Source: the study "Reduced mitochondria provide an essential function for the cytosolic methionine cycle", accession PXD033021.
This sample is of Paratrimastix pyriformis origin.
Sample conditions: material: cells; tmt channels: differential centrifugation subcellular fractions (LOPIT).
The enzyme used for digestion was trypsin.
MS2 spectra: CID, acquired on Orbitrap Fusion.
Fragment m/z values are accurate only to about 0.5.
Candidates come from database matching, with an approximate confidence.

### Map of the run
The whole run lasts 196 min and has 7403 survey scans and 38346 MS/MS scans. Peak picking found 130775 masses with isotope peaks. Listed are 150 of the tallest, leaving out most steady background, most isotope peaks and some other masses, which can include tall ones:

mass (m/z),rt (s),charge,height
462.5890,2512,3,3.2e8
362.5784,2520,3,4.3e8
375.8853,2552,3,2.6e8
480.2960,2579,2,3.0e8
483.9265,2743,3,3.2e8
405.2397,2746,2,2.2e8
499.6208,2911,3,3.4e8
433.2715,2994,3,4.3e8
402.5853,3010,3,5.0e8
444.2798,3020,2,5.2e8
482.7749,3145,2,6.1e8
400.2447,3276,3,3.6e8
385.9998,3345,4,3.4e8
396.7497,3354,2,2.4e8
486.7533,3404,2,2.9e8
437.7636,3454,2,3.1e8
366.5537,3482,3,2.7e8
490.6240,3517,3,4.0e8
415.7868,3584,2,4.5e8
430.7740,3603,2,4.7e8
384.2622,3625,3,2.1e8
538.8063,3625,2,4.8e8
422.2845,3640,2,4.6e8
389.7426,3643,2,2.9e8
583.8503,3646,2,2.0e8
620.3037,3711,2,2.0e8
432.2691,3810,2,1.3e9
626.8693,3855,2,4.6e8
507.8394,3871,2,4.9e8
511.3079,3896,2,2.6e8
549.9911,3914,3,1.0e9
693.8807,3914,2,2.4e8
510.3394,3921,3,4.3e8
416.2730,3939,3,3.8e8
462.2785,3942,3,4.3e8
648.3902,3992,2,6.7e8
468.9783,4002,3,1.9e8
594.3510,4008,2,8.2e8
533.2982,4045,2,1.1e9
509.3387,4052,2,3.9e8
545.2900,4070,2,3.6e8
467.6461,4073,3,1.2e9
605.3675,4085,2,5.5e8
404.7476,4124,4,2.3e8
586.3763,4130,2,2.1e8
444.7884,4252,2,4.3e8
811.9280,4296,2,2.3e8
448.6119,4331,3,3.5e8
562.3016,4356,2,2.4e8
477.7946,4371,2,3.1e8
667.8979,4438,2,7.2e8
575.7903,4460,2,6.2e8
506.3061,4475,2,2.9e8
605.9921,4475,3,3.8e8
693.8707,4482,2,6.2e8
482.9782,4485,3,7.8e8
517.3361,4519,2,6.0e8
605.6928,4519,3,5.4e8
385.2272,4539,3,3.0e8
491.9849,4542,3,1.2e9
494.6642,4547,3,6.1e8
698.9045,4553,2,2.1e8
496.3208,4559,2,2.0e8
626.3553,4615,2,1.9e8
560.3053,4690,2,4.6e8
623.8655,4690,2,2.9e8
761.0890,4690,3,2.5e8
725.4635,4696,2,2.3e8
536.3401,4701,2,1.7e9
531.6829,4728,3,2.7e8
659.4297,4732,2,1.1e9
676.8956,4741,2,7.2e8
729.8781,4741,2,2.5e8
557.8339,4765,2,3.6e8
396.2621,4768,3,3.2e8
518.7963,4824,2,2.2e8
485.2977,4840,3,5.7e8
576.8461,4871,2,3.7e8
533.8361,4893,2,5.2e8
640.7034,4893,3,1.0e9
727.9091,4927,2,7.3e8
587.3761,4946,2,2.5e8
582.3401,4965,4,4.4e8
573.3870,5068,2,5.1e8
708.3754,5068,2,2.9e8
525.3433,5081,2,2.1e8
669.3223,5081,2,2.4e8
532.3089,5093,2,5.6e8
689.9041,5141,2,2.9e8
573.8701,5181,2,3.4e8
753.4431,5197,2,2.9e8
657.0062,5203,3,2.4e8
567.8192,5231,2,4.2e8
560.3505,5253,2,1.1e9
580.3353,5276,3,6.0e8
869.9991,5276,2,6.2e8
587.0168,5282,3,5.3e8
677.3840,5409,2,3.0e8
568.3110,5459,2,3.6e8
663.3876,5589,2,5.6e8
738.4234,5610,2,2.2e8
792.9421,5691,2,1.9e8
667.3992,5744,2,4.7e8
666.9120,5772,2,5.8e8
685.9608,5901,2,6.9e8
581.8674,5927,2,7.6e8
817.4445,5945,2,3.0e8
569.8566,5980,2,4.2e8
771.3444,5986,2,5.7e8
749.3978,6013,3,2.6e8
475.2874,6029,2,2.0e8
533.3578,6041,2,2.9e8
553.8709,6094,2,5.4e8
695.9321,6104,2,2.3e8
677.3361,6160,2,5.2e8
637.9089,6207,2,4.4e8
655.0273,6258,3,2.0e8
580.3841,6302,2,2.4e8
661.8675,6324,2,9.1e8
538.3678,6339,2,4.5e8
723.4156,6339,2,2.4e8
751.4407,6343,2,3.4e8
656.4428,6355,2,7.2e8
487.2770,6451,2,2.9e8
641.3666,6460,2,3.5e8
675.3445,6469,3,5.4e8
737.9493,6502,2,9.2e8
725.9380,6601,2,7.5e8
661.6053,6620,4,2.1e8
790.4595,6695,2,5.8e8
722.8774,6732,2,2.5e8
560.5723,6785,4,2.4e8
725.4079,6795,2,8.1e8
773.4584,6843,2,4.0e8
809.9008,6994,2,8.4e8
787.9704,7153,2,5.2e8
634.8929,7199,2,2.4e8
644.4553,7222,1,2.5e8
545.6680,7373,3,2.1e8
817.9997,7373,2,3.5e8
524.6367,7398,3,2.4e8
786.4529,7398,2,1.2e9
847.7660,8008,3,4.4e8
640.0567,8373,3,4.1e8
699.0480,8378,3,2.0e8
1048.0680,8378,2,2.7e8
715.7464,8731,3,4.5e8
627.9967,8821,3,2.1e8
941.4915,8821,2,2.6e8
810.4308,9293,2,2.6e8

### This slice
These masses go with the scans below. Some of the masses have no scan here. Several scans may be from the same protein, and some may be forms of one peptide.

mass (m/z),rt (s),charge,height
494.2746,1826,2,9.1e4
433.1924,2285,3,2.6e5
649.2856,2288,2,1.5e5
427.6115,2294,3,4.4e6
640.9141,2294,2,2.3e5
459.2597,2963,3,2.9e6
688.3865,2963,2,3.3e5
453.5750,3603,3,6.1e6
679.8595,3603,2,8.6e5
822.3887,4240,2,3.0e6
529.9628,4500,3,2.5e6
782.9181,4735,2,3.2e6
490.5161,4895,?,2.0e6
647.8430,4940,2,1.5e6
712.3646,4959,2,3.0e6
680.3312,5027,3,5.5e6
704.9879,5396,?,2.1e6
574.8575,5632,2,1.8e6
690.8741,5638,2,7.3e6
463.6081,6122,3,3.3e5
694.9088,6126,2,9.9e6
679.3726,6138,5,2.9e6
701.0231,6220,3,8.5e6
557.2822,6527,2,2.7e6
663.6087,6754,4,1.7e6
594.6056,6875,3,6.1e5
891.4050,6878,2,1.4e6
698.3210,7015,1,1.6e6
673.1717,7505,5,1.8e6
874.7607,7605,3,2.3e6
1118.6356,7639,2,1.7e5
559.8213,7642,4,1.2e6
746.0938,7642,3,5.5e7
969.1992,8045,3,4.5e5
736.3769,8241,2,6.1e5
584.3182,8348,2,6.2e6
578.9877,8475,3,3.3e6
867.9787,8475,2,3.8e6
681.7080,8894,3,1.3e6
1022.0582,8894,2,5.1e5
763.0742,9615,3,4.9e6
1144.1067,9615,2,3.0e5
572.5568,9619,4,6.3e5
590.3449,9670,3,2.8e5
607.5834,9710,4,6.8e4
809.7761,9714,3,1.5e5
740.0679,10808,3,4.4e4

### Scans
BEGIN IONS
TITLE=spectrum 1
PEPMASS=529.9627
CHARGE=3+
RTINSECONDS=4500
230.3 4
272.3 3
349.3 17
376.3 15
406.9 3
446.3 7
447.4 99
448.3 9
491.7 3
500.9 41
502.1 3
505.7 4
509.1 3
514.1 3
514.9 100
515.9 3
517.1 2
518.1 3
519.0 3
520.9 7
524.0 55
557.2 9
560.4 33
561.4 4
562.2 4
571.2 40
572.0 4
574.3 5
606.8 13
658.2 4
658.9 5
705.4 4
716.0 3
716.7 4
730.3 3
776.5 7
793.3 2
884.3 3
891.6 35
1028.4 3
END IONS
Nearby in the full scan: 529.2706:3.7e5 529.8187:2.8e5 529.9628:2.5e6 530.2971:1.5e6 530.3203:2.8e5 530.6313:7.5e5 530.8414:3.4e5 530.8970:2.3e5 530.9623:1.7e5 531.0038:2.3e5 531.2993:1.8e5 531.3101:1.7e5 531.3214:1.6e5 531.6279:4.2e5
Putative peptide: (tmt)-AC(cam)LMADHIAK(tmt)
Est. probability: 0.99
Peak identities:
349.3	y4^2
376.3	y1
406.9	y5^2
446.3	b6^2
447.4	y2
448.3	y2 13C
514.9	b7^2
524.0	precursor-18^3
560.4	y3
561.4	y3 13C
571.2	b8^2
574.3	b3
606.8	b9^2
705.4	b4
776.5	b5
891.6	b6
1028.4	b7

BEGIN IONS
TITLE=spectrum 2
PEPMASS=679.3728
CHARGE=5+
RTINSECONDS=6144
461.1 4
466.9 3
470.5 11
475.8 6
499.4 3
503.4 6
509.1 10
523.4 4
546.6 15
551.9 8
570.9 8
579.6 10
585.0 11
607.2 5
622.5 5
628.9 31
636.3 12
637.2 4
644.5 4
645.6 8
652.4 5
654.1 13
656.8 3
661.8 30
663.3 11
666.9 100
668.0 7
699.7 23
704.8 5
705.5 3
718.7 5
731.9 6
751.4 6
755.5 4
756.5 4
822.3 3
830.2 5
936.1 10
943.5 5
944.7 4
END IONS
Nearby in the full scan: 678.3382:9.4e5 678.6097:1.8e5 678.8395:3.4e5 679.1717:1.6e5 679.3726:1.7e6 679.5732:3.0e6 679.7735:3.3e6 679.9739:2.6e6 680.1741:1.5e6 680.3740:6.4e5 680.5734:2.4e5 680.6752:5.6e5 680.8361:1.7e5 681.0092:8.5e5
Putative peptide: (tmt)-AEK(tmt)PAANMHVEVM(ox)IPVLAHEVEM(ox)K(tmt)
Est. probability: 0.95
Peak identities:
523.4	y2
579.6	b12^3
636.3	b8^2
652.4	y3
699.7	y10^2
751.4	y4
943.5	y14^2

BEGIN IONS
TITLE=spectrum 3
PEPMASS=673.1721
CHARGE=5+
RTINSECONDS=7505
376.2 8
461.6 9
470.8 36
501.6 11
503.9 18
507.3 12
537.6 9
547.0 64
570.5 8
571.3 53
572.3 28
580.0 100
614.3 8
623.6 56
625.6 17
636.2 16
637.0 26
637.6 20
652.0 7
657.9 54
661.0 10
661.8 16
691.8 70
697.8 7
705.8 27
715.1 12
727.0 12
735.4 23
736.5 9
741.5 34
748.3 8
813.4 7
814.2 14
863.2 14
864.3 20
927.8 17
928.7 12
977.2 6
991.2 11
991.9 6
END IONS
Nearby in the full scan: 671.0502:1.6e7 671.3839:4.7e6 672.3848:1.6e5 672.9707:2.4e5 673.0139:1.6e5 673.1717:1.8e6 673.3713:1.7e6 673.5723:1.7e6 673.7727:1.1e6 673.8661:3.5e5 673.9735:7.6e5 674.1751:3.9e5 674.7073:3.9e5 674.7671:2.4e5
Putative peptide: (tmt)-AEK(tmt)PAAN(deam)MHVEVMIPVLAHEVEMK(tmt)
Est. probability: 0.90
Peak identities:
376.2	y1
507.3	y2
571.3	b7^2
580.0	b12^3
623.6	b13^3
636.2	y3
637.0	b8^2
652.0	y15^3
735.4	y4
736.5	y4 13C
813.4	y12^2
863.2	y13^2
864.3	y5
927.8	y14^2
977.2	y15^2
991.2	b14^2

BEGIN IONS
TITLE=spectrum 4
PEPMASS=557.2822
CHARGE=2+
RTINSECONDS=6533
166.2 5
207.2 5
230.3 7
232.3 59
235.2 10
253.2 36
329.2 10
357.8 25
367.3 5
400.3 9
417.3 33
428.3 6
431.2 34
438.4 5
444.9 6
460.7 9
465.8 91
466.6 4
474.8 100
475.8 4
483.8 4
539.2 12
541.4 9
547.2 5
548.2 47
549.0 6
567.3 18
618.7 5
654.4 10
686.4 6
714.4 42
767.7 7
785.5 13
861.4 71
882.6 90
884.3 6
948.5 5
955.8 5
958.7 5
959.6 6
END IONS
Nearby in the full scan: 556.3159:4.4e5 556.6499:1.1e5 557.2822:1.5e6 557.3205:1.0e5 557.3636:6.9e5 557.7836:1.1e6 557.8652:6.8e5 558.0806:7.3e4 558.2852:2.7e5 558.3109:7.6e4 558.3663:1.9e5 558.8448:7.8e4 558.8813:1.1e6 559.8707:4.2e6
Putative peptide: (tmt)-HAEFFSF
Est. probability: 0.99
Peak identities:
166.2	y1
235.2	y2-18
253.2	y2
357.8	b4^2
367.3	b1
400.3	y3
431.2	b5^2
438.4	b2
474.8	b6^2
539.2	a3
547.2	y4
548.2	precursor-18^2
567.3	b3
686.4	a4
714.4	b4
861.4	b5
948.5	b6

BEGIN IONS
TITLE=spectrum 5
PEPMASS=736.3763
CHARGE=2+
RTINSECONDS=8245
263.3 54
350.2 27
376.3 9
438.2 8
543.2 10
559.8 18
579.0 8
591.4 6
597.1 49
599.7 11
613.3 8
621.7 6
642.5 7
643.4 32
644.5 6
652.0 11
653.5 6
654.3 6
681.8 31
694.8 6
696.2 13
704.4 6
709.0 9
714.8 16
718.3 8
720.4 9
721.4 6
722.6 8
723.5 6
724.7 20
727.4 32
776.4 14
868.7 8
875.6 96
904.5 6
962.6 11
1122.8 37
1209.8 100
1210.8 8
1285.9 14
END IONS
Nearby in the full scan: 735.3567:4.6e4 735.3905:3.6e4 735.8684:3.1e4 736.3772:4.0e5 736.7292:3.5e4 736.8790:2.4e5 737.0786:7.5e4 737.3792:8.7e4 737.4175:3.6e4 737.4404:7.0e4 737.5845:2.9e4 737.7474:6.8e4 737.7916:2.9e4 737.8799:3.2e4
Putative peptide: (tmt)-VGLNYVSC(cam)SPF
Est. probability: 0.99
Peak identities:
263.3	y2
350.2	y3
597.1	y5
613.3	b4
696.2	y6
727.4	precursor-18^2
776.4	b5
875.6	b6
962.6	b7
1122.8	b8
1209.8	b9
1210.8	b9 13C

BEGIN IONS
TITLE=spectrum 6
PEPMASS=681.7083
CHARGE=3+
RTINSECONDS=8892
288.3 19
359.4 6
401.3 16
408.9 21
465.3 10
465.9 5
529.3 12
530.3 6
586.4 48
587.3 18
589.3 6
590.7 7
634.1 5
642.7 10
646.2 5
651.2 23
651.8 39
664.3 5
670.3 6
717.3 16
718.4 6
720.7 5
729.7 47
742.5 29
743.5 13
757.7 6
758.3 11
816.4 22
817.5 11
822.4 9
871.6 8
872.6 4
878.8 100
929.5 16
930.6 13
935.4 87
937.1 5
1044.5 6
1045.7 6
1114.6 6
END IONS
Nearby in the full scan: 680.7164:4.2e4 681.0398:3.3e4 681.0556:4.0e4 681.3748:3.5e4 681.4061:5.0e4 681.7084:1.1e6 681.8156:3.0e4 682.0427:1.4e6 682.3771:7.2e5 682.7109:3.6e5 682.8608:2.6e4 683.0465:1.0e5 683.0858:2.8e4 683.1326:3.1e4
Putative peptide: (tmt)-DPFQVLDQEGVGQLIR
Est. probability: 0.99
Peak identities:
288.3	y2
401.3	y3
408.9	b5^2
465.3	b6^2
529.3	y4
586.4	y5
587.3	y5 13C
589.3	b3
651.8	b9^2
717.3	b4
718.4	b4 13C
729.7	b11^2
742.5	y7
743.5	y7 13C
758.3	b12^2
816.4	b5
817.5	b5 13C
871.6	y8
872.6	y8 13C
878.8	b14^2
929.5	b6
935.4	b15^2
1044.5	b7
1114.6	y10

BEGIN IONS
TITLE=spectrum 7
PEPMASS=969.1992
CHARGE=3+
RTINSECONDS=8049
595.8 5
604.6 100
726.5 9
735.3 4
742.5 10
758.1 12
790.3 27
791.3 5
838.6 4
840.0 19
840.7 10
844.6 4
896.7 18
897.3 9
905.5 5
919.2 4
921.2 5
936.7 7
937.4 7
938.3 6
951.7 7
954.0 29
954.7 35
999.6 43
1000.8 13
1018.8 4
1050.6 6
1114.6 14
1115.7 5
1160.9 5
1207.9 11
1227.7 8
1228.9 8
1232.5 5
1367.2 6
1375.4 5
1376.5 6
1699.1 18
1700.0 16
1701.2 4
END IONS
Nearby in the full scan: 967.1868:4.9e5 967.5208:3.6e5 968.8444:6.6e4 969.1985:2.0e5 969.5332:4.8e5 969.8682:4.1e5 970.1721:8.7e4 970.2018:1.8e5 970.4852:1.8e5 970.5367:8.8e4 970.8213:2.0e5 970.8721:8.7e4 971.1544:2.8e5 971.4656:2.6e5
Relative to scan 6, the neutral mass is about 862.47 Da heavier. Shared peaks include that scan's y7 and y10. Moved by the same mass, divided by the ion's charge: that scan's b5^2 to 840.0 (b10^2 here), b6^2 to 896.7 (b11^2 here), b11^2 to 1160.9 (b16^2 here).
Putative peptide: (tmt)-NVYEK(tmt)DPFQVLDQEGVGQLIR
Est. probability: 0.99
Peak identities:
604.6	b6^2
726.5	b8^2
742.5	y7
790.3	b9^2
840.0	b10^2
896.7	b11^2
954.0	b12^2
999.6	y9
1000.8	y9 13C
1114.6	y10
1115.7	y10 13C
1160.9	b16^2
1227.7	y11
1228.9	y11 13C
1232.5	y19^2
1699.1	y15
1700.0	y15 13C

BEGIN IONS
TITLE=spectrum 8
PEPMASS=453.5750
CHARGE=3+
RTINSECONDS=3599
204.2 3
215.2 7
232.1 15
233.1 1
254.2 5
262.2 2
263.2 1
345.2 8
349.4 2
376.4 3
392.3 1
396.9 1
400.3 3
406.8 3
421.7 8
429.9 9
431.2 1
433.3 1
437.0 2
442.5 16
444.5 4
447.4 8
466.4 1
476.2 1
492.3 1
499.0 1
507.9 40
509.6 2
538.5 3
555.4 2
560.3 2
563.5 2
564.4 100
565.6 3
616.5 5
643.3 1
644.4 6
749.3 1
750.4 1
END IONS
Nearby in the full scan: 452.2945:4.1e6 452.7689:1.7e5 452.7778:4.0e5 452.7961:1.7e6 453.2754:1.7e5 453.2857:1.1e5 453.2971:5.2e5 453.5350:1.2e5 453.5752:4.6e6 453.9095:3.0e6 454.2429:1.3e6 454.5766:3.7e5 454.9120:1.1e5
Compared with scan 1, this peptide measures about 229.16 Da lighter. The peaks in common include that scan's y1, y2 and y5^2. Moved by the same mass, divided by the ion's charge: scan 1's b3 to 345.2, b7^2 to 400.3.
Putative peptide: AC(cam)LMADHIAK(tmt)
Est. probability: 0.99
Peak identities:
204.2	a2
232.1	b2
345.2	b3
376.4	y1
400.3	b7^2
406.8	y5^2
429.9	y9^3
442.5	y6^2
447.4	y2
507.9	y7^2
555.4	y8-18^2
564.4	y8^2

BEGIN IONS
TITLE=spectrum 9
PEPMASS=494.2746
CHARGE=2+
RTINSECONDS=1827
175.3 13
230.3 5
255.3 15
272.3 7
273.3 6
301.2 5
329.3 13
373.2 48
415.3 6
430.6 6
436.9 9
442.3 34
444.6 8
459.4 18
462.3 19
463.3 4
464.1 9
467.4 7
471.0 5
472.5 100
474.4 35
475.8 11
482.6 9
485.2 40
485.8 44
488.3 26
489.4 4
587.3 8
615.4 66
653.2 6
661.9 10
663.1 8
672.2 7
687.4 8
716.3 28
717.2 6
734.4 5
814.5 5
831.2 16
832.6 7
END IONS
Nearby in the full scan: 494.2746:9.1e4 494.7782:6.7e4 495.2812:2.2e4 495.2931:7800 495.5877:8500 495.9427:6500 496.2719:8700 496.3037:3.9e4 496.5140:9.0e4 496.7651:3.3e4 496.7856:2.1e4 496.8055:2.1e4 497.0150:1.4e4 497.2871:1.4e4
Putative peptide: (tmt)-ANAETPR
Est. probability: 0.85
Peak identities:
175.3	y1
255.3	y2-17
272.3	y2
301.2	b1
373.2	y3
415.3	b2
485.2	precursor-18^2
587.3	a4
615.4	b4
687.4	y6
716.3	b5
717.2	b5 13C

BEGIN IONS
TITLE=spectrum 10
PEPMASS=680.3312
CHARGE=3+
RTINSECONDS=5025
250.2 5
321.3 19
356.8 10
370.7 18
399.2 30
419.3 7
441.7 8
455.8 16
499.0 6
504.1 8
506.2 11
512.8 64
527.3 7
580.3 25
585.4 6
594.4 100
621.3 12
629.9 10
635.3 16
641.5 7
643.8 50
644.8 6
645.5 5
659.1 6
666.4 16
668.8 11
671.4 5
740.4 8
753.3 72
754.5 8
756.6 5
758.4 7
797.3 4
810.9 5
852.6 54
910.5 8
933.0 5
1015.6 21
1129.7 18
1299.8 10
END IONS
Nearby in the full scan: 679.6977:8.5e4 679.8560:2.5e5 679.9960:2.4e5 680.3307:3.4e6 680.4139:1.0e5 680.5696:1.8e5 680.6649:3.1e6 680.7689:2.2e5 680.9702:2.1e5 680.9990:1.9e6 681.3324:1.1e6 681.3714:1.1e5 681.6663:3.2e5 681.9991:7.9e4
Putative peptide: (tmt)-C(cam)HNVGLNYVSC(cam)SPFR
Est. probability: 0.99
Peak identities:
321.3	b3^2
370.7	b4^2
399.2	b5^2
419.3	y3
455.8	b6^2
506.2	y4
512.8	b7^2
527.3	b2
585.4	b8-18^2
594.4	b8^2
635.3	b9-18^2 or b9-17^2
643.8	b9^2
666.4	y5
740.4	b4
753.3	y6
758.4	b11-18^2
797.3	b5
810.9	b12^2
852.6	y7
910.5	b6
933.0	b14^2
1015.6	y8
1129.7	y9
1299.8	y11

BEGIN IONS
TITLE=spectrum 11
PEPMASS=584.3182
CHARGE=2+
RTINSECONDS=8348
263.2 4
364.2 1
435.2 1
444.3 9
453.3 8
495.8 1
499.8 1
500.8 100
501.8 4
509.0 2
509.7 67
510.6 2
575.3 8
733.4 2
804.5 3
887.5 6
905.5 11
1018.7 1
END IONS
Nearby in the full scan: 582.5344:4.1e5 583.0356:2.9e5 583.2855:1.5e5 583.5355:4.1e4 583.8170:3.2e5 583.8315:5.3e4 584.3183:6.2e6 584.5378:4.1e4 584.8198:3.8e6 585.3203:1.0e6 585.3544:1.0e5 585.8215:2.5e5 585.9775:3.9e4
Putative peptide: (tmt)-VEGAFATIM
Est. probability: 0.90
Peak identities:
263.2	y2
364.2	y3
575.3	precursor-18^2
733.4	b5
804.5	b6
887.5	b7-18
905.5	b7

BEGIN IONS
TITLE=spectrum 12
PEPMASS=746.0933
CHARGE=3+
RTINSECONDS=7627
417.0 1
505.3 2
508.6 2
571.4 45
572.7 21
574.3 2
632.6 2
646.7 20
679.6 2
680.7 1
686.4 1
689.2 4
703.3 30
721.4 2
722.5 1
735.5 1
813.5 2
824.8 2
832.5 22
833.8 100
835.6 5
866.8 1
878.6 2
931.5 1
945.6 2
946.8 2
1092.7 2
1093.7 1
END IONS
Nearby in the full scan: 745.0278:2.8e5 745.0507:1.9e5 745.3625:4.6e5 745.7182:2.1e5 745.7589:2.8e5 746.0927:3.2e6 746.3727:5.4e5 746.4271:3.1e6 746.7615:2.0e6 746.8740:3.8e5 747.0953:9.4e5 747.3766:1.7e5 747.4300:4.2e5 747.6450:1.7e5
Putative peptide: (tmt)-LLDPPLHEFLPTEEK(tmt)
Est. probability: 0.99
Peak identities:
508.6	b7^2
571.4	b3
572.7	b8^2
646.7	b9^2
703.3	b10^2
832.5	y5
833.8	y12^2
878.6	b6
945.6	y6
946.8	y6 13C
1092.7	y7
1093.7	y7 13C

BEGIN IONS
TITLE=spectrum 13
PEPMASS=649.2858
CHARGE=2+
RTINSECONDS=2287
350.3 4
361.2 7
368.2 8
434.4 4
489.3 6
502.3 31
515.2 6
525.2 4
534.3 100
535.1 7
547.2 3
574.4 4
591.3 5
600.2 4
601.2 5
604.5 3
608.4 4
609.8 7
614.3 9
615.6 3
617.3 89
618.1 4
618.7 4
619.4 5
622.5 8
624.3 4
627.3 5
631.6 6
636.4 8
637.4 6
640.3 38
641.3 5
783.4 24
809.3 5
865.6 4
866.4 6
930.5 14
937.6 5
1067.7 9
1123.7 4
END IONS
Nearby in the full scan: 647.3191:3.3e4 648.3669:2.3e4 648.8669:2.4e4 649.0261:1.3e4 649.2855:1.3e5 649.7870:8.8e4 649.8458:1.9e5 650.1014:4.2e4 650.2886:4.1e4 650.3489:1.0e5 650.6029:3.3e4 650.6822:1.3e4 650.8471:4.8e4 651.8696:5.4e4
Putative peptide: TEHM(ox)FFQGER
Est. probability: 0.99
Peak identities:
350.3	b3-18
361.2	y3
368.2	b3
489.3	y4
515.2	b4
534.3	y8^2
619.4	y5-17
636.4	y5
640.3	precursor-18^2
783.4	y6
809.3	b6
930.5	y7

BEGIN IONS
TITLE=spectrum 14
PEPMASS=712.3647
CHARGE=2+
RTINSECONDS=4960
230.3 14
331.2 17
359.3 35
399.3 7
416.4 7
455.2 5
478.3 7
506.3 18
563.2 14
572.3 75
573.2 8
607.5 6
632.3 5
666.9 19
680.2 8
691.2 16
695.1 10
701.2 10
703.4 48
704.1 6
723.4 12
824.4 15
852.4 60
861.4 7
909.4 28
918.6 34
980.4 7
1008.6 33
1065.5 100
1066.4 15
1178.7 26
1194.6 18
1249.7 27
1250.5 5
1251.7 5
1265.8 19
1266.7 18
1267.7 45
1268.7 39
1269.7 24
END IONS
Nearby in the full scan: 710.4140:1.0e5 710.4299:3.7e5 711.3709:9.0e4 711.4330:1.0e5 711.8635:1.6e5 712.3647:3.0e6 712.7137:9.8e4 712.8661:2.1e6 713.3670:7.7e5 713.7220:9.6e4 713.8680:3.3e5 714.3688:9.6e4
Putative peptide: (tmt)-EFGC(cam)EGVGLAR
Est. probability: 0.99
Peak identities:
331.2	a1
359.3	y3 or b1
399.3	y4-17
416.4	y4
478.3	a2
506.3	b2
563.2	b3
572.3	y6
573.2	y6 13C
703.4	precursor-18^2
723.4	b4
852.4	b5
861.4	y8
909.4	b6
918.6	y9
980.4	a7
1008.6	b7
1065.5	y10
1066.4	y10 13C
1178.7	b9
1249.7	b10
1250.5	b10 13C

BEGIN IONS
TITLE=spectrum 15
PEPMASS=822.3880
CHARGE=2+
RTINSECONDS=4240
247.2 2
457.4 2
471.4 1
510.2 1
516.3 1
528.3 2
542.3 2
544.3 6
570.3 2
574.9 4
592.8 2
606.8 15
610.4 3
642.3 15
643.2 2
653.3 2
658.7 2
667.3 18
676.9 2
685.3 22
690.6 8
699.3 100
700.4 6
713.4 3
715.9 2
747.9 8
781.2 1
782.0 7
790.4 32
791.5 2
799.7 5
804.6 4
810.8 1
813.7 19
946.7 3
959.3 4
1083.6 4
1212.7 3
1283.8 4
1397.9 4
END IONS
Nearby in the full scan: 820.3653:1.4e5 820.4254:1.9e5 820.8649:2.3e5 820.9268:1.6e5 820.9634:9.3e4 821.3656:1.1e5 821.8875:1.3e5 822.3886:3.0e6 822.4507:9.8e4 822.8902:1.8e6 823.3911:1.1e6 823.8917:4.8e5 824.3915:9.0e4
Putative peptide: (tmt)-QLVDNM(ox)HEANPM
Est. probability: 0.99
Peak identities:
247.2	y2
471.4	b2
544.3	y5-17
606.8	b8^2
642.3	b9^2
667.3	b4-18
685.3	b4
690.6	b10-18^2
699.3	b10^2
799.7	b5
813.7	precursor-18^2
946.7	b6
959.3	y8
1083.6	b7
1212.7	b8
1283.8	b9
1397.9	b10

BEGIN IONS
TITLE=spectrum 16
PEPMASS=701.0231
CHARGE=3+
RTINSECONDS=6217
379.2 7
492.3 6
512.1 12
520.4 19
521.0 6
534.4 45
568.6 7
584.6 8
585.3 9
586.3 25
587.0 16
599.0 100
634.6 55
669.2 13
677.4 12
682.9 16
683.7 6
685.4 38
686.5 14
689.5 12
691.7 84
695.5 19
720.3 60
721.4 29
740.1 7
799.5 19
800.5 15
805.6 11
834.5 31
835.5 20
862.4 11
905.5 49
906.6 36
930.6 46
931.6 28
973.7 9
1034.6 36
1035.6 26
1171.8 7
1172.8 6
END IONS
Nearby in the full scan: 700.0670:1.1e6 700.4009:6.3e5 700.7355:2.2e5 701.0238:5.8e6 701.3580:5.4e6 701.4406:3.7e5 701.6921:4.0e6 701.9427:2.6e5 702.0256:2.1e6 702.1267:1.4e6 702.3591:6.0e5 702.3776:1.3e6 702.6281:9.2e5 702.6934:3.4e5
Putative peptide: (tmt)-QLVDNMHEANPMLGFR
Est. probability: 0.99
Peak identities:
379.2	y3
492.3	y4
534.4	b7^2
586.3	y10^2
599.0	b8^2
634.6	b9^2
685.4	b4
686.5	b4 13C
691.7	b10^2
720.3	y6
721.4	y6 13C
740.1	b11^2
799.5	b5
805.6	b12^2
834.5	y7
835.5	y7 13C
905.5	y8
930.6	b6
931.6	b6 13C
1034.6	y9
1035.6	y9 13C
1171.8	y10
1172.8	y10 13C

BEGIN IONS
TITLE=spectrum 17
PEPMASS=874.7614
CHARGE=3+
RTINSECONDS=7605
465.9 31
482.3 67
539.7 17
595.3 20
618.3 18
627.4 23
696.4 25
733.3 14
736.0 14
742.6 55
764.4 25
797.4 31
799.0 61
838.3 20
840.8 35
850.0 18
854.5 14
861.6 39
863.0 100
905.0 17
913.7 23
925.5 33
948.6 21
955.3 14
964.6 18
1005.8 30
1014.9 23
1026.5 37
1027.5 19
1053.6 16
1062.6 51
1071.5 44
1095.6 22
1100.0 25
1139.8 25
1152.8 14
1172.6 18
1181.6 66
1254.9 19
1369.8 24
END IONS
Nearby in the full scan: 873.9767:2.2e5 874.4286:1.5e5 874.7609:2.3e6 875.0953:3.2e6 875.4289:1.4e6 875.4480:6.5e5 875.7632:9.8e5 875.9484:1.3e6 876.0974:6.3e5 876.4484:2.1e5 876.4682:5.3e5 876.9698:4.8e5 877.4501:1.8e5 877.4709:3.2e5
Putative peptide: (tmt)-HAEFFSFGTN(deam)DLTQTTLGYSR
Est. probability: 0.90
Peak identities:
482.3	y4
595.3	y5
627.4	b9^2
696.4	y6
736.0	y13^2
742.6	b11^2
764.4	y14^2
797.4	y7
799.0	b12^2
838.3	y15^2
861.6	b5
913.7	b14^2
925.5	y8
948.6	b6
955.3	y17^2 or b15-18^2
1005.8	b16-18^2
1014.9	b16^2
1026.5	y9
1027.5	y9 13C
1071.5	b17^2
1095.6	b7
1100.0	b18^2
1139.8	y10
1369.8	y12

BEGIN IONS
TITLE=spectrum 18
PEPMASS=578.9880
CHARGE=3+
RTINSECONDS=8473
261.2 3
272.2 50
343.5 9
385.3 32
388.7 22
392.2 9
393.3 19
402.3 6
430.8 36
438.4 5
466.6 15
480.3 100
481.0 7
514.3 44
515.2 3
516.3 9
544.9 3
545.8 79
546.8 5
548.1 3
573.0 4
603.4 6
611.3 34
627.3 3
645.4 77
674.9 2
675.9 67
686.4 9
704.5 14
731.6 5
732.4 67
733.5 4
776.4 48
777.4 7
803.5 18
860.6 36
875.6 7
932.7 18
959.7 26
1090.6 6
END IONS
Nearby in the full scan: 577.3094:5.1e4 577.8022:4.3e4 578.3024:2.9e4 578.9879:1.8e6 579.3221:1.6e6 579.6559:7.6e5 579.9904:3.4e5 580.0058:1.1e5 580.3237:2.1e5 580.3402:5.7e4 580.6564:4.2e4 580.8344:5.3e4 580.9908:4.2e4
Putative peptide: (tmt)-IPYTVGVMMELPR
Est. probability: 0.99
Peak identities:
272.2	y2
343.5	b1
385.3	y3
388.7	y6^2
402.3	b5^2
430.8	b6^2
438.4	y7^2
466.6	y8^2
480.3	b7^2
514.3	y4
515.2	y4 13C
516.3	y9^2
545.8	b8^2
603.4	b3
611.3	b9^2
627.3	y5-18
645.4	y5
675.9	b10^2
686.4	b4-18
704.5	b4
732.4	b11^2
776.4	y6
777.4	y6 13C
803.5	b5
860.6	b6
875.6	y7
932.7	y8
959.7	b7
1090.6	b8

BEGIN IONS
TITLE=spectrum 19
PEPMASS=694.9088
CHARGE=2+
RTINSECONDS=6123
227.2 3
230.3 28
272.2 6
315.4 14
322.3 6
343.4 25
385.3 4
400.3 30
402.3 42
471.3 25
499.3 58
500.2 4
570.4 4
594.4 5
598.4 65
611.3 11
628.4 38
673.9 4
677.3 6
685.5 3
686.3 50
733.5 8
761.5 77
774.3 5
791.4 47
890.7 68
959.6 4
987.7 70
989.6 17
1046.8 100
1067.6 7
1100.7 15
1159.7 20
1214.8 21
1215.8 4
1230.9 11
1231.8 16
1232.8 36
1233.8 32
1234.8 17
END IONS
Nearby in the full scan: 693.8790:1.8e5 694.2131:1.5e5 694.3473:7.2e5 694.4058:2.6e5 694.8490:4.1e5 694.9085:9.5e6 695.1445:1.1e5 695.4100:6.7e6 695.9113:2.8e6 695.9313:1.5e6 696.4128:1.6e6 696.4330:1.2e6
Putative peptide: (tmt)-LGVVYPEINR
Est. probability: 0.99
Peak identities:
272.2	y2-17
315.4	a1
343.4	b1
385.3	y3-17
400.3	b2
402.3	y3
471.3	a3
499.3	b3
500.2	b3 13C
570.4	a4
598.4	b4
611.3	y5-17
628.4	y5
686.3	precursor-18^2
733.5	a5
761.5	b5
774.3	y6-17
791.4	y6
890.7	y7
959.6	a7
987.7	b7
989.6	y8
1046.8	y9
1100.7	b8
1214.8	b9
1215.8	b9 13C

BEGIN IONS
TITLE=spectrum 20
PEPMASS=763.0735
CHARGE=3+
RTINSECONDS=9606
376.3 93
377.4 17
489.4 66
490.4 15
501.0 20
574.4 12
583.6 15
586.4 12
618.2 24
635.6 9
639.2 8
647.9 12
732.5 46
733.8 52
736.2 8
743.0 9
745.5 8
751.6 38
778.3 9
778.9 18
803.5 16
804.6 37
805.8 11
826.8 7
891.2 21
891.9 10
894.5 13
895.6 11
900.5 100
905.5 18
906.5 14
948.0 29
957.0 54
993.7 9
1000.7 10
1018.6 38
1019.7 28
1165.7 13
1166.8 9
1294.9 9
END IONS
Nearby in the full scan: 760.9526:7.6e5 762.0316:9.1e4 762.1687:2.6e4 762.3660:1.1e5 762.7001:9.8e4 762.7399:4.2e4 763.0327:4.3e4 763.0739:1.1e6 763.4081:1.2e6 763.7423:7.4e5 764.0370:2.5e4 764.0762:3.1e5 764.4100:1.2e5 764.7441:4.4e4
Putative peptide: (tmt)-VEGAFATIM(ox)EW(kyn)ANEIK(tmt)
Est. probability: 0.90
Peak identities:
376.3	y1
377.4	y1 13C
489.4	y2
490.4	y2 13C
501.0	b8-18^2
574.4	b9-18^2
583.6	b9^2
586.4	b4
635.6	y8^2
647.9	b10^2
732.5	y4
778.3	y11^2 or b12^2
803.5	y5
804.6	b6
805.8	b6 13C
891.2	b14-18^2
905.5	b7
957.0	b15^2
993.7	y6
1018.6	b8
1019.7	b8 13C
1165.7	b9
1166.8	b9 13C

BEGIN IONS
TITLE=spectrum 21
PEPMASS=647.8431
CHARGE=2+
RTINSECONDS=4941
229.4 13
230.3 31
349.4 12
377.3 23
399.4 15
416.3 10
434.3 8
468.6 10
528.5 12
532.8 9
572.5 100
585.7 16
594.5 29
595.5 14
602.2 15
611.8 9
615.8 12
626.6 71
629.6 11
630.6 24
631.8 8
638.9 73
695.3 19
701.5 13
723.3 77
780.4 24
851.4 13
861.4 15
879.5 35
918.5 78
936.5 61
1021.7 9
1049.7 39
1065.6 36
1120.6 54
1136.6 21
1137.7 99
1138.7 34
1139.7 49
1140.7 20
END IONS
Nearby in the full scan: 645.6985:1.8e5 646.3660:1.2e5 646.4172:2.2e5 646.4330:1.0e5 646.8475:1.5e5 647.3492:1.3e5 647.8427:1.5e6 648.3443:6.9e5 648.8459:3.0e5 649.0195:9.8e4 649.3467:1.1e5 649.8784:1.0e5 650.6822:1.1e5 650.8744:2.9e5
Against scan 14, the neutral mass is about 129.04 Da lighter. The peaks in common include that scan's y6, y8 and y9. Moved by the same mass: that scan's b2 to 377.3 (b1 here), b3 to 434.3 (b2 here), b4 to 594.5 (b3 here), b5 to 723.3 (b4 here), b6 to 780.4 (b5 here).
Putative peptide: (tmt)-FGC(cam)EGVGLAR
Est. probability: 0.99
Peak identities:
349.4	a1
377.3	b1
416.3	y4 or b2-18
434.3	b2
572.5	y6
594.5	b3
595.5	b3 13C
638.9	precursor-18^2
695.3	a4
701.5	y7
723.3	b4
780.4	b5
851.4	a6
861.4	y8
879.5	b6
918.5	y9
936.5	b7
1049.7	b8
1120.6	b9

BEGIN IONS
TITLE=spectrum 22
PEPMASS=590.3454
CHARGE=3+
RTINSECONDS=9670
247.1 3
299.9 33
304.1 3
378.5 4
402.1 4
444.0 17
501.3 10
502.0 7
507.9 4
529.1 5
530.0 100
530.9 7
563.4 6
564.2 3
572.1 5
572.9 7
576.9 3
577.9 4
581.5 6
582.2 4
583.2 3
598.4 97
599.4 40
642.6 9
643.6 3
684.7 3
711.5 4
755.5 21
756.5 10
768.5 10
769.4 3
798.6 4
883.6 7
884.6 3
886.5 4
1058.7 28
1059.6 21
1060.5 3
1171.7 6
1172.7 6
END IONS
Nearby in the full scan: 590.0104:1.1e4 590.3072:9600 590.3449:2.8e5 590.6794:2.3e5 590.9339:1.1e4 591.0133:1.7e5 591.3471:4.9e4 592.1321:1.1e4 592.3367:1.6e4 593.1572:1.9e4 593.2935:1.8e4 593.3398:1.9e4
Putative peptide: (tmt)-ALLDIMDGLPVNIR
Est. probability: 0.50
Also possible: (tmt)-AILDIMDGLPVNIR [0.50]
Peak identities (first sequence):
299.9	y5^2
402.1	y3
444.0	b6^2
501.3	y4 or b7^2
507.9	y9^2
530.0	b8^2
598.4	y5
599.4	y5 13C
642.6	b4
643.6	b4 13C
684.7	b11^2
711.5	y6
755.5	b5
756.5	b5 13C
768.5	y7
769.4	y7 13C
883.6	y8
884.6	y8 13C
886.5	b6
1058.7	b8
1059.6	b8 13C
1171.7	b9

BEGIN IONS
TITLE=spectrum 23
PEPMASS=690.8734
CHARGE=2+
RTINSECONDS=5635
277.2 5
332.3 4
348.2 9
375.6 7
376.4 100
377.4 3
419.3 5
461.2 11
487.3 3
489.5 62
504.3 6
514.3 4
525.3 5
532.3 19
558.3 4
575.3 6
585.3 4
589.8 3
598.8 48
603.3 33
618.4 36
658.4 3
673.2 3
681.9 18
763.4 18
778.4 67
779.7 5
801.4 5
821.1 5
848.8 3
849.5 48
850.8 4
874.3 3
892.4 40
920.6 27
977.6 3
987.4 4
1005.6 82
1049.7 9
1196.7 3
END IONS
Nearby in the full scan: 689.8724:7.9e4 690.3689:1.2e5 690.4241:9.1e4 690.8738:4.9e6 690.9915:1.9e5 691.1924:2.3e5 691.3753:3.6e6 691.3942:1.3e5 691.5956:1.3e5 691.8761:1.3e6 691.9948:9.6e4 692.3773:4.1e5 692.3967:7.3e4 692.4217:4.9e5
Putative peptide: AIFEAAC(cam)ELK(tmt)
Est. probability: 0.99
Peak identities:
332.3	b3
376.4	y1
377.4	y1 13C
461.2	b4
489.5	y2
504.3	a5
514.3	b5-18
525.3	y7^2
532.3	b5
575.3	a6
585.3	b6-18
598.8	y8^2
603.3	b6
618.4	y3
681.9	precursor-18^2
763.4	b7
778.4	y4
849.5	y5
874.3	b8-18
892.4	b8
920.6	y6
977.6	a9
987.4	b9-18
1005.6	b9
1049.7	y7
1196.7	y8

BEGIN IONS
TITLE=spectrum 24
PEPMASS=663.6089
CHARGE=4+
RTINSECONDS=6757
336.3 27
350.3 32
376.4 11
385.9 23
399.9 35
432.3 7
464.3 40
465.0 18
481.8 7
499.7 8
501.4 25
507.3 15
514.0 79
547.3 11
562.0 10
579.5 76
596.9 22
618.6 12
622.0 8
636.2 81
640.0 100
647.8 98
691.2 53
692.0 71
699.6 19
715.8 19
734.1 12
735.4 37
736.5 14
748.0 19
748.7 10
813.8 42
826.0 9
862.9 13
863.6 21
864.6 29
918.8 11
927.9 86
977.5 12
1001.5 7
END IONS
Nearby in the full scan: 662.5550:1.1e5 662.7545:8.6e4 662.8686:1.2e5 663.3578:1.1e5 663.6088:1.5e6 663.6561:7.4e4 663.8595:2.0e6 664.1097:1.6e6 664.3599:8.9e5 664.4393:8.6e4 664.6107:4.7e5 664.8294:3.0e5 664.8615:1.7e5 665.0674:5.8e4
Relative to scan 3, this peptide measures about 710.42 Da lighter. The peaks in common include that scan's y1, y2, y4, y5, y12^2, y13^2 and y14^2.
Putative peptide: (tmt)-ANM(ox)HVEVMIPVLAHEVEMK(tmt)
Est. probability: 0.99
Peak identities:
350.3	b4^2
376.4	y1
399.9	b5^2
464.3	b6^2
501.4	y6^2
507.3	y2
514.0	b7^2
579.5	b8^2
596.9	b14^3
636.2	y3 or b9^2
640.0	b15^3
691.2	y10^2
715.8	b17^3
734.1	b11^2
735.4	y4
736.5	y4 13C
748.0	y11^2
813.8	y12^2
826.0	b13^2
862.9	y13^2
864.6	y5
927.9	y14^2
1001.5	y6

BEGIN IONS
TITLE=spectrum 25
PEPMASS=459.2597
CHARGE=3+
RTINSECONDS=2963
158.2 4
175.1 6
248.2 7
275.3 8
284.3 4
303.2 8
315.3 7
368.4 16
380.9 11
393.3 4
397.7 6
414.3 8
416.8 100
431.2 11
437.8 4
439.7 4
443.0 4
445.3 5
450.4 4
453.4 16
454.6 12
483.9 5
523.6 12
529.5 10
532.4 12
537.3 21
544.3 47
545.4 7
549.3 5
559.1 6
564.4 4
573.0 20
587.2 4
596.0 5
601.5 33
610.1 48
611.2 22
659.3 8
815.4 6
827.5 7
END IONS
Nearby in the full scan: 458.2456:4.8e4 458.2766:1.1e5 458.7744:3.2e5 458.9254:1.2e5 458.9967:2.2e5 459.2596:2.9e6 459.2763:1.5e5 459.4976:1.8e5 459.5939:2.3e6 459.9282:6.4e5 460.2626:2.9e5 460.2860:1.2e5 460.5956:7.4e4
Putative peptide: (tmt)-YRPADLQAGR
Est. probability: 0.99
Peak identities:
158.2	y1-17
175.1	y1
275.3	b2^2
303.2	y3
393.3	b1
416.8	b5^2
431.2	y4
453.4	precursor-18^3
532.4	b2-17
537.3	b7^2
544.3	y5
545.4	y5 13C
549.3	b2
573.0	b8^2
601.5	b9^2
659.3	y6
815.4	b5-17
827.5	y8

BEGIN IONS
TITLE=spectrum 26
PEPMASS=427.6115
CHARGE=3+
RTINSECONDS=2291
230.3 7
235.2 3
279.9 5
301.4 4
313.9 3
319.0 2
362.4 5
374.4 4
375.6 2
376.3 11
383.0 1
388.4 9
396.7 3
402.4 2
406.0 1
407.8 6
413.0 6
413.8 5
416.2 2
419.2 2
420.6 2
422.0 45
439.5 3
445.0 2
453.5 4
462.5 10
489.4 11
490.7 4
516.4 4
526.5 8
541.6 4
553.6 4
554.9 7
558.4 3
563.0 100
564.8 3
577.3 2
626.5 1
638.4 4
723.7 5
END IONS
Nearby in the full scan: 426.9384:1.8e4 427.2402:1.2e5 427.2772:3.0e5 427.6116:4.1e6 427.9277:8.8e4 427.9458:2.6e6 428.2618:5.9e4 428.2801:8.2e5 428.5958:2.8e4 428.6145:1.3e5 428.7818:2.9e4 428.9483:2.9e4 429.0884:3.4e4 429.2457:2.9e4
Putative peptide: (tmt)-ATRPHLK(tmt)
Est. probability: 0.99
Peak identities:
301.4	b1
362.4	y4^2
374.4	a2
376.3	y1
422.0	precursor-18^3
453.5	b6^2
489.4	y2
558.4	b3
723.7	y4

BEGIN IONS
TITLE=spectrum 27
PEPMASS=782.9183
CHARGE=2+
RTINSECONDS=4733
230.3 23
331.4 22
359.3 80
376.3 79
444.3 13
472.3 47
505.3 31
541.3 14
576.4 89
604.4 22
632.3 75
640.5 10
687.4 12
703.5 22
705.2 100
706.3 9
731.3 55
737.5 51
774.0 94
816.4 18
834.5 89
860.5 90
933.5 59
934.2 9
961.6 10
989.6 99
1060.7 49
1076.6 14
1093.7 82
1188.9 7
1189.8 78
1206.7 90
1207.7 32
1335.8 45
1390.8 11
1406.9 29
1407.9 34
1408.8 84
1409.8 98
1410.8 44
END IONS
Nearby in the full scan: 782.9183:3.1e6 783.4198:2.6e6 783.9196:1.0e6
Putative peptide: (tmt)-ELC(cam)VEEAEK(tmt)
Est. probability: 0.99
Peak identities:
331.4	a1
359.3	b1
376.3	y1
444.3	a2
472.3	b2
505.3	y2
576.4	y3
604.4	a3
632.3	b3
687.4	y4-18
703.5	a4
705.2	y4
706.3	y4 13C
731.3	b4
774.0	precursor-18^2
816.4	y5-18
834.5	y5
860.5	b5
933.5	y6
961.6	a6
989.6	b6
1060.7	b7
1076.6	y7-17
1093.7	y7
1188.9	y8-18
1189.8	b8
1206.7	y8
1207.7	y8 13C

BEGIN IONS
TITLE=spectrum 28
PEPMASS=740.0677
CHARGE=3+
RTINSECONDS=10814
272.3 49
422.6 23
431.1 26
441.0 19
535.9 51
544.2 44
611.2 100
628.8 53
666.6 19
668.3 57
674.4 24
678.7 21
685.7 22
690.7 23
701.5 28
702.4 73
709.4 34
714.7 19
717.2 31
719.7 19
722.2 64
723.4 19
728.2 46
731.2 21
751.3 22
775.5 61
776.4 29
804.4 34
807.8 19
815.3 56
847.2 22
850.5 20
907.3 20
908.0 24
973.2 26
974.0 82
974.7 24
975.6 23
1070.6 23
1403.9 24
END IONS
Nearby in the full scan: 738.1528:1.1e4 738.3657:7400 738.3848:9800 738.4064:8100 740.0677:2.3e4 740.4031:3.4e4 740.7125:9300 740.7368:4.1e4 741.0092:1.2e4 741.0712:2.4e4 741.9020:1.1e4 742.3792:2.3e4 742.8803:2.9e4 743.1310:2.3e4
Putative peptide: (tmt)-LSGVWAQVDAFFGPLEPR
Est. probability: 0.90
Peak identities:
272.3	y2
535.9	b8^2
611.2	y5
628.8	b10^2
668.3	y6
702.4	b11^2
714.7	y13-18^2
804.4	b13^2
807.8	y14-18^2
815.3	y7
974.0	b16^2
1070.6	b8
1403.9	b11

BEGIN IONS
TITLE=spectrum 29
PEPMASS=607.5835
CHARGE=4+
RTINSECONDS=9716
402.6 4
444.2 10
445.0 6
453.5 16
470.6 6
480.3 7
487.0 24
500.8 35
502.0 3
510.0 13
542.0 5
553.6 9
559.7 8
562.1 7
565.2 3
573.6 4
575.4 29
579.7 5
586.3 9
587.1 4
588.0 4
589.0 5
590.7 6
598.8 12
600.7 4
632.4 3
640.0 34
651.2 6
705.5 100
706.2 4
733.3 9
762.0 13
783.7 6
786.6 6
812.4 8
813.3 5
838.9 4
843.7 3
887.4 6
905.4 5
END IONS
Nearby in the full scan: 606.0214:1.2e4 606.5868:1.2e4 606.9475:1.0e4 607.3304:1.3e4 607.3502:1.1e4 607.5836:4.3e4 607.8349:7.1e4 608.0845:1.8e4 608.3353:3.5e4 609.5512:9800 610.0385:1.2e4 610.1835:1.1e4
Against scan 20, the neutral mass is about 140.11 Da heavier. The peaks in common include that scan's b4 and b7. Shifted by that mass, divided by the ion's charge: scan 20's y8^2 to 705.5 (y9^2 here).
Putative peptide: (tmt)-VEGAFATIMEW(kyn)ANEIK(tmt)R
Est. probability: 0.85
Peak identities:
453.5	b7^2
500.8	b8-18^2
510.0	b8^2
575.4	b9^2 or y7^2
586.3	b4
640.0	y8^2 or b10^2
705.5	y9^2
733.3	b5
762.0	y10^2
812.4	y11^2
887.4	b7-18
905.4	b7

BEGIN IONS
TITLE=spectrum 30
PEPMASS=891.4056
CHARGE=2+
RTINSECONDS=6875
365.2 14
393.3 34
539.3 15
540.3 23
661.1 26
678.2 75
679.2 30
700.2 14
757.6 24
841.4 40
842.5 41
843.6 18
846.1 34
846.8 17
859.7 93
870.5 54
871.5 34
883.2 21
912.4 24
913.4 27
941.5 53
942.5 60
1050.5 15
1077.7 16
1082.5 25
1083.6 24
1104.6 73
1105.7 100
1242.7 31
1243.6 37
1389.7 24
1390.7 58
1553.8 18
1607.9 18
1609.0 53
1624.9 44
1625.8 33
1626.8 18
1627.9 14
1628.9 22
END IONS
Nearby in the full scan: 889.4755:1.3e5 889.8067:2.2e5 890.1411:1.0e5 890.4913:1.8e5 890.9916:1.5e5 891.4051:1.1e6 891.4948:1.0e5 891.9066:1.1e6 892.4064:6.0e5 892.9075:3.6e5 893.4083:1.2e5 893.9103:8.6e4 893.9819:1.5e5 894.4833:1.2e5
Putative peptide: (tmt)-YFC(cam)GLAYPMC(cam)DR
Est. probability: 0.99
Peak identities:
365.2	a1
393.3	b1
540.3	b2
678.2	y5
679.2	y5 13C
700.2	b3
757.6	b4
841.4	y6
842.5	a5
870.5	b5
871.5	b5 13C
883.2	precursor-17^2
912.4	y7
941.5	b6
1082.5	y9
1104.6	b7
1242.7	y10
1389.7	y11
1607.9	b11

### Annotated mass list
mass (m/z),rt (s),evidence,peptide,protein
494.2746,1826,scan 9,(tmt)-ANAETPR,PPDK
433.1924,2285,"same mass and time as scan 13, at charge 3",TEHM(ox)FFQGER,PPDK
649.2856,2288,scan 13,TEHM(ox)FFQGER,PPDK
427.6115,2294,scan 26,(tmt)-ATRPHLK(tmt),PPDK
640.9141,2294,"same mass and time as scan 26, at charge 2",(tmt)-ATRPHLK(tmt),PPDK
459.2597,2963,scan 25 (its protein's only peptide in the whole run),(tmt)-YRPADLQAGR,MYND-type domain-containing protein (A0ABQ8UQ21) (rests on one peptide)
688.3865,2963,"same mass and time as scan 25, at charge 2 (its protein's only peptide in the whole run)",(tmt)-YRPADLQAGR,MYND-type domain-containing protein (A0ABQ8UQ21) (rests on one peptide)
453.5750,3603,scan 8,AC(cam)LMADHIAK(tmt),PPDK
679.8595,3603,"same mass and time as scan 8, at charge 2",AC(cam)LMADHIAK(tmt),PPDK
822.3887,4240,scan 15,(tmt)-QLVDNM(ox)HEANPM,PPDK
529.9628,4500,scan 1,(tmt)-AC(cam)LMADHIAK(tmt),PPDK
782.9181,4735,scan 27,(tmt)-ELC(cam)VEEAEK(tmt),PPDK
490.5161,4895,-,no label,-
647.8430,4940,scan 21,(tmt)-FGC(cam)EGVGLAR,PPDK
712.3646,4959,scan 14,(tmt)-EFGC(cam)EGVGLAR,PPDK
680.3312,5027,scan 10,(tmt)-C(cam)HNVGLNYVSC(cam)SPFR,PPDK
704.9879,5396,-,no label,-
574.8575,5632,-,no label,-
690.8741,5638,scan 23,AIFEAAC(cam)ELK(tmt),PPDK
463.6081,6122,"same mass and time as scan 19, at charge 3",(tmt)-LGVVYPEINR,PPDK
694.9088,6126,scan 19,(tmt)-LGVVYPEINR,PPDK
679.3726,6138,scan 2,(tmt)-AEK(tmt)PAANMHVEVM(ox)IPVLAHEVEM(ox)K(tmt),PPDK
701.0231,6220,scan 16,(tmt)-QLVDNMHEANPMLGFR,PPDK
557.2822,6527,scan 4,(tmt)-HAEFFSF,PPDK
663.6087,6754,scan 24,(tmt)-ANM(ox)HVEVMIPVLAHEVEMK(tmt),PPDK
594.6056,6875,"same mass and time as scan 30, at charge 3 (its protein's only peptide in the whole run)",(tmt)-YFC(cam)GLAYPMC(cam)DR,FZ domain-containing protein (A0ABQ8UTU3) (rests on one peptide)
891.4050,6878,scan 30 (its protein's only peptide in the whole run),(tmt)-YFC(cam)GLAYPMC(cam)DR,FZ domain-containing protein (A0ABQ8UTU3) (rests on one peptide)
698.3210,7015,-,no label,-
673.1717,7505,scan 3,(tmt)-AEK(tmt)PAAN(deam)MHVEVMIPVLAHEVEMK(tmt),PPDK
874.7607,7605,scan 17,(tmt)-HAEFFSFGTN(deam)DLTQTTLGYSR,PPDK
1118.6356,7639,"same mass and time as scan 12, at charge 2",(tmt)-LLDPPLHEFLPTEEK(tmt),PPDK
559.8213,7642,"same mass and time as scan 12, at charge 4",(tmt)-LLDPPLHEFLPTEEK(tmt),PPDK
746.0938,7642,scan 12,(tmt)-LLDPPLHEFLPTEEK(tmt),PPDK
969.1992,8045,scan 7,(tmt)-NVYEK(tmt)DPFQVLDQEGVGQLIR,PPDK
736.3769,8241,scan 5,(tmt)-VGLNYVSC(cam)SPF,PPDK
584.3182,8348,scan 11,(tmt)-VEGAFATIM,PPDK
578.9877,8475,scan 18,(tmt)-IPYTVGVMMELPR,PPDK
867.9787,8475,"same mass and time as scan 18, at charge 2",(tmt)-IPYTVGVMMELPR,PPDK
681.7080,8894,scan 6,(tmt)-DPFQVLDQEGVGQLIR,PPDK
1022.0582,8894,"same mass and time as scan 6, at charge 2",(tmt)-DPFQVLDQEGVGQLIR,PPDK
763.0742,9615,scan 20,(tmt)-VEGAFATIM(ox)EW(kyn)ANEIK(tmt),PPDK
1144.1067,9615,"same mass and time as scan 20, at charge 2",(tmt)-VEGAFATIM(ox)EW(kyn)ANEIK(tmt),PPDK
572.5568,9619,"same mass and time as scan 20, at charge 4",(tmt)-VEGAFATIM(ox)EW(kyn)ANEIK(tmt),PPDK
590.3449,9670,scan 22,(tmt)-ALLDIMDGLPVNIR (I or L uncertain),PPDK
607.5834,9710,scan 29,(tmt)-VEGAFATIMEW(kyn)ANEIK(tmt)R,PPDK
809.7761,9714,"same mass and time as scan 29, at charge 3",(tmt)-VEGAFATIMEW(kyn)ANEIK(tmt)R,PPDK
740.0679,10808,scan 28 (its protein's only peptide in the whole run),(tmt)-LSGVWAQVDAFFGPLEPR,Tyrosine-protein kinase ephrin type A/B receptor-like domain-containing protein (A0ABQ8UAH5) (rests on one peptide)

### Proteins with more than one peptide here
- Scans 1, 2, 3, 4, 5, 6, 7, 8, 9, 10, 11, 12, 13, 14, 15, 16, 17, 18, 19, 20, 21, 22, 23, 24, 26, 27 and 29: 25 peptides of Pyruvate, phosphate dikinase (PPDK, A0SNX6). These scans cover residues 512-528, 533-539, 546-566, 599-627, 645-660, 664-673, 678-711, 715-723, 732-775, 789-809, 817-823 and 840-854 of its 878 residues.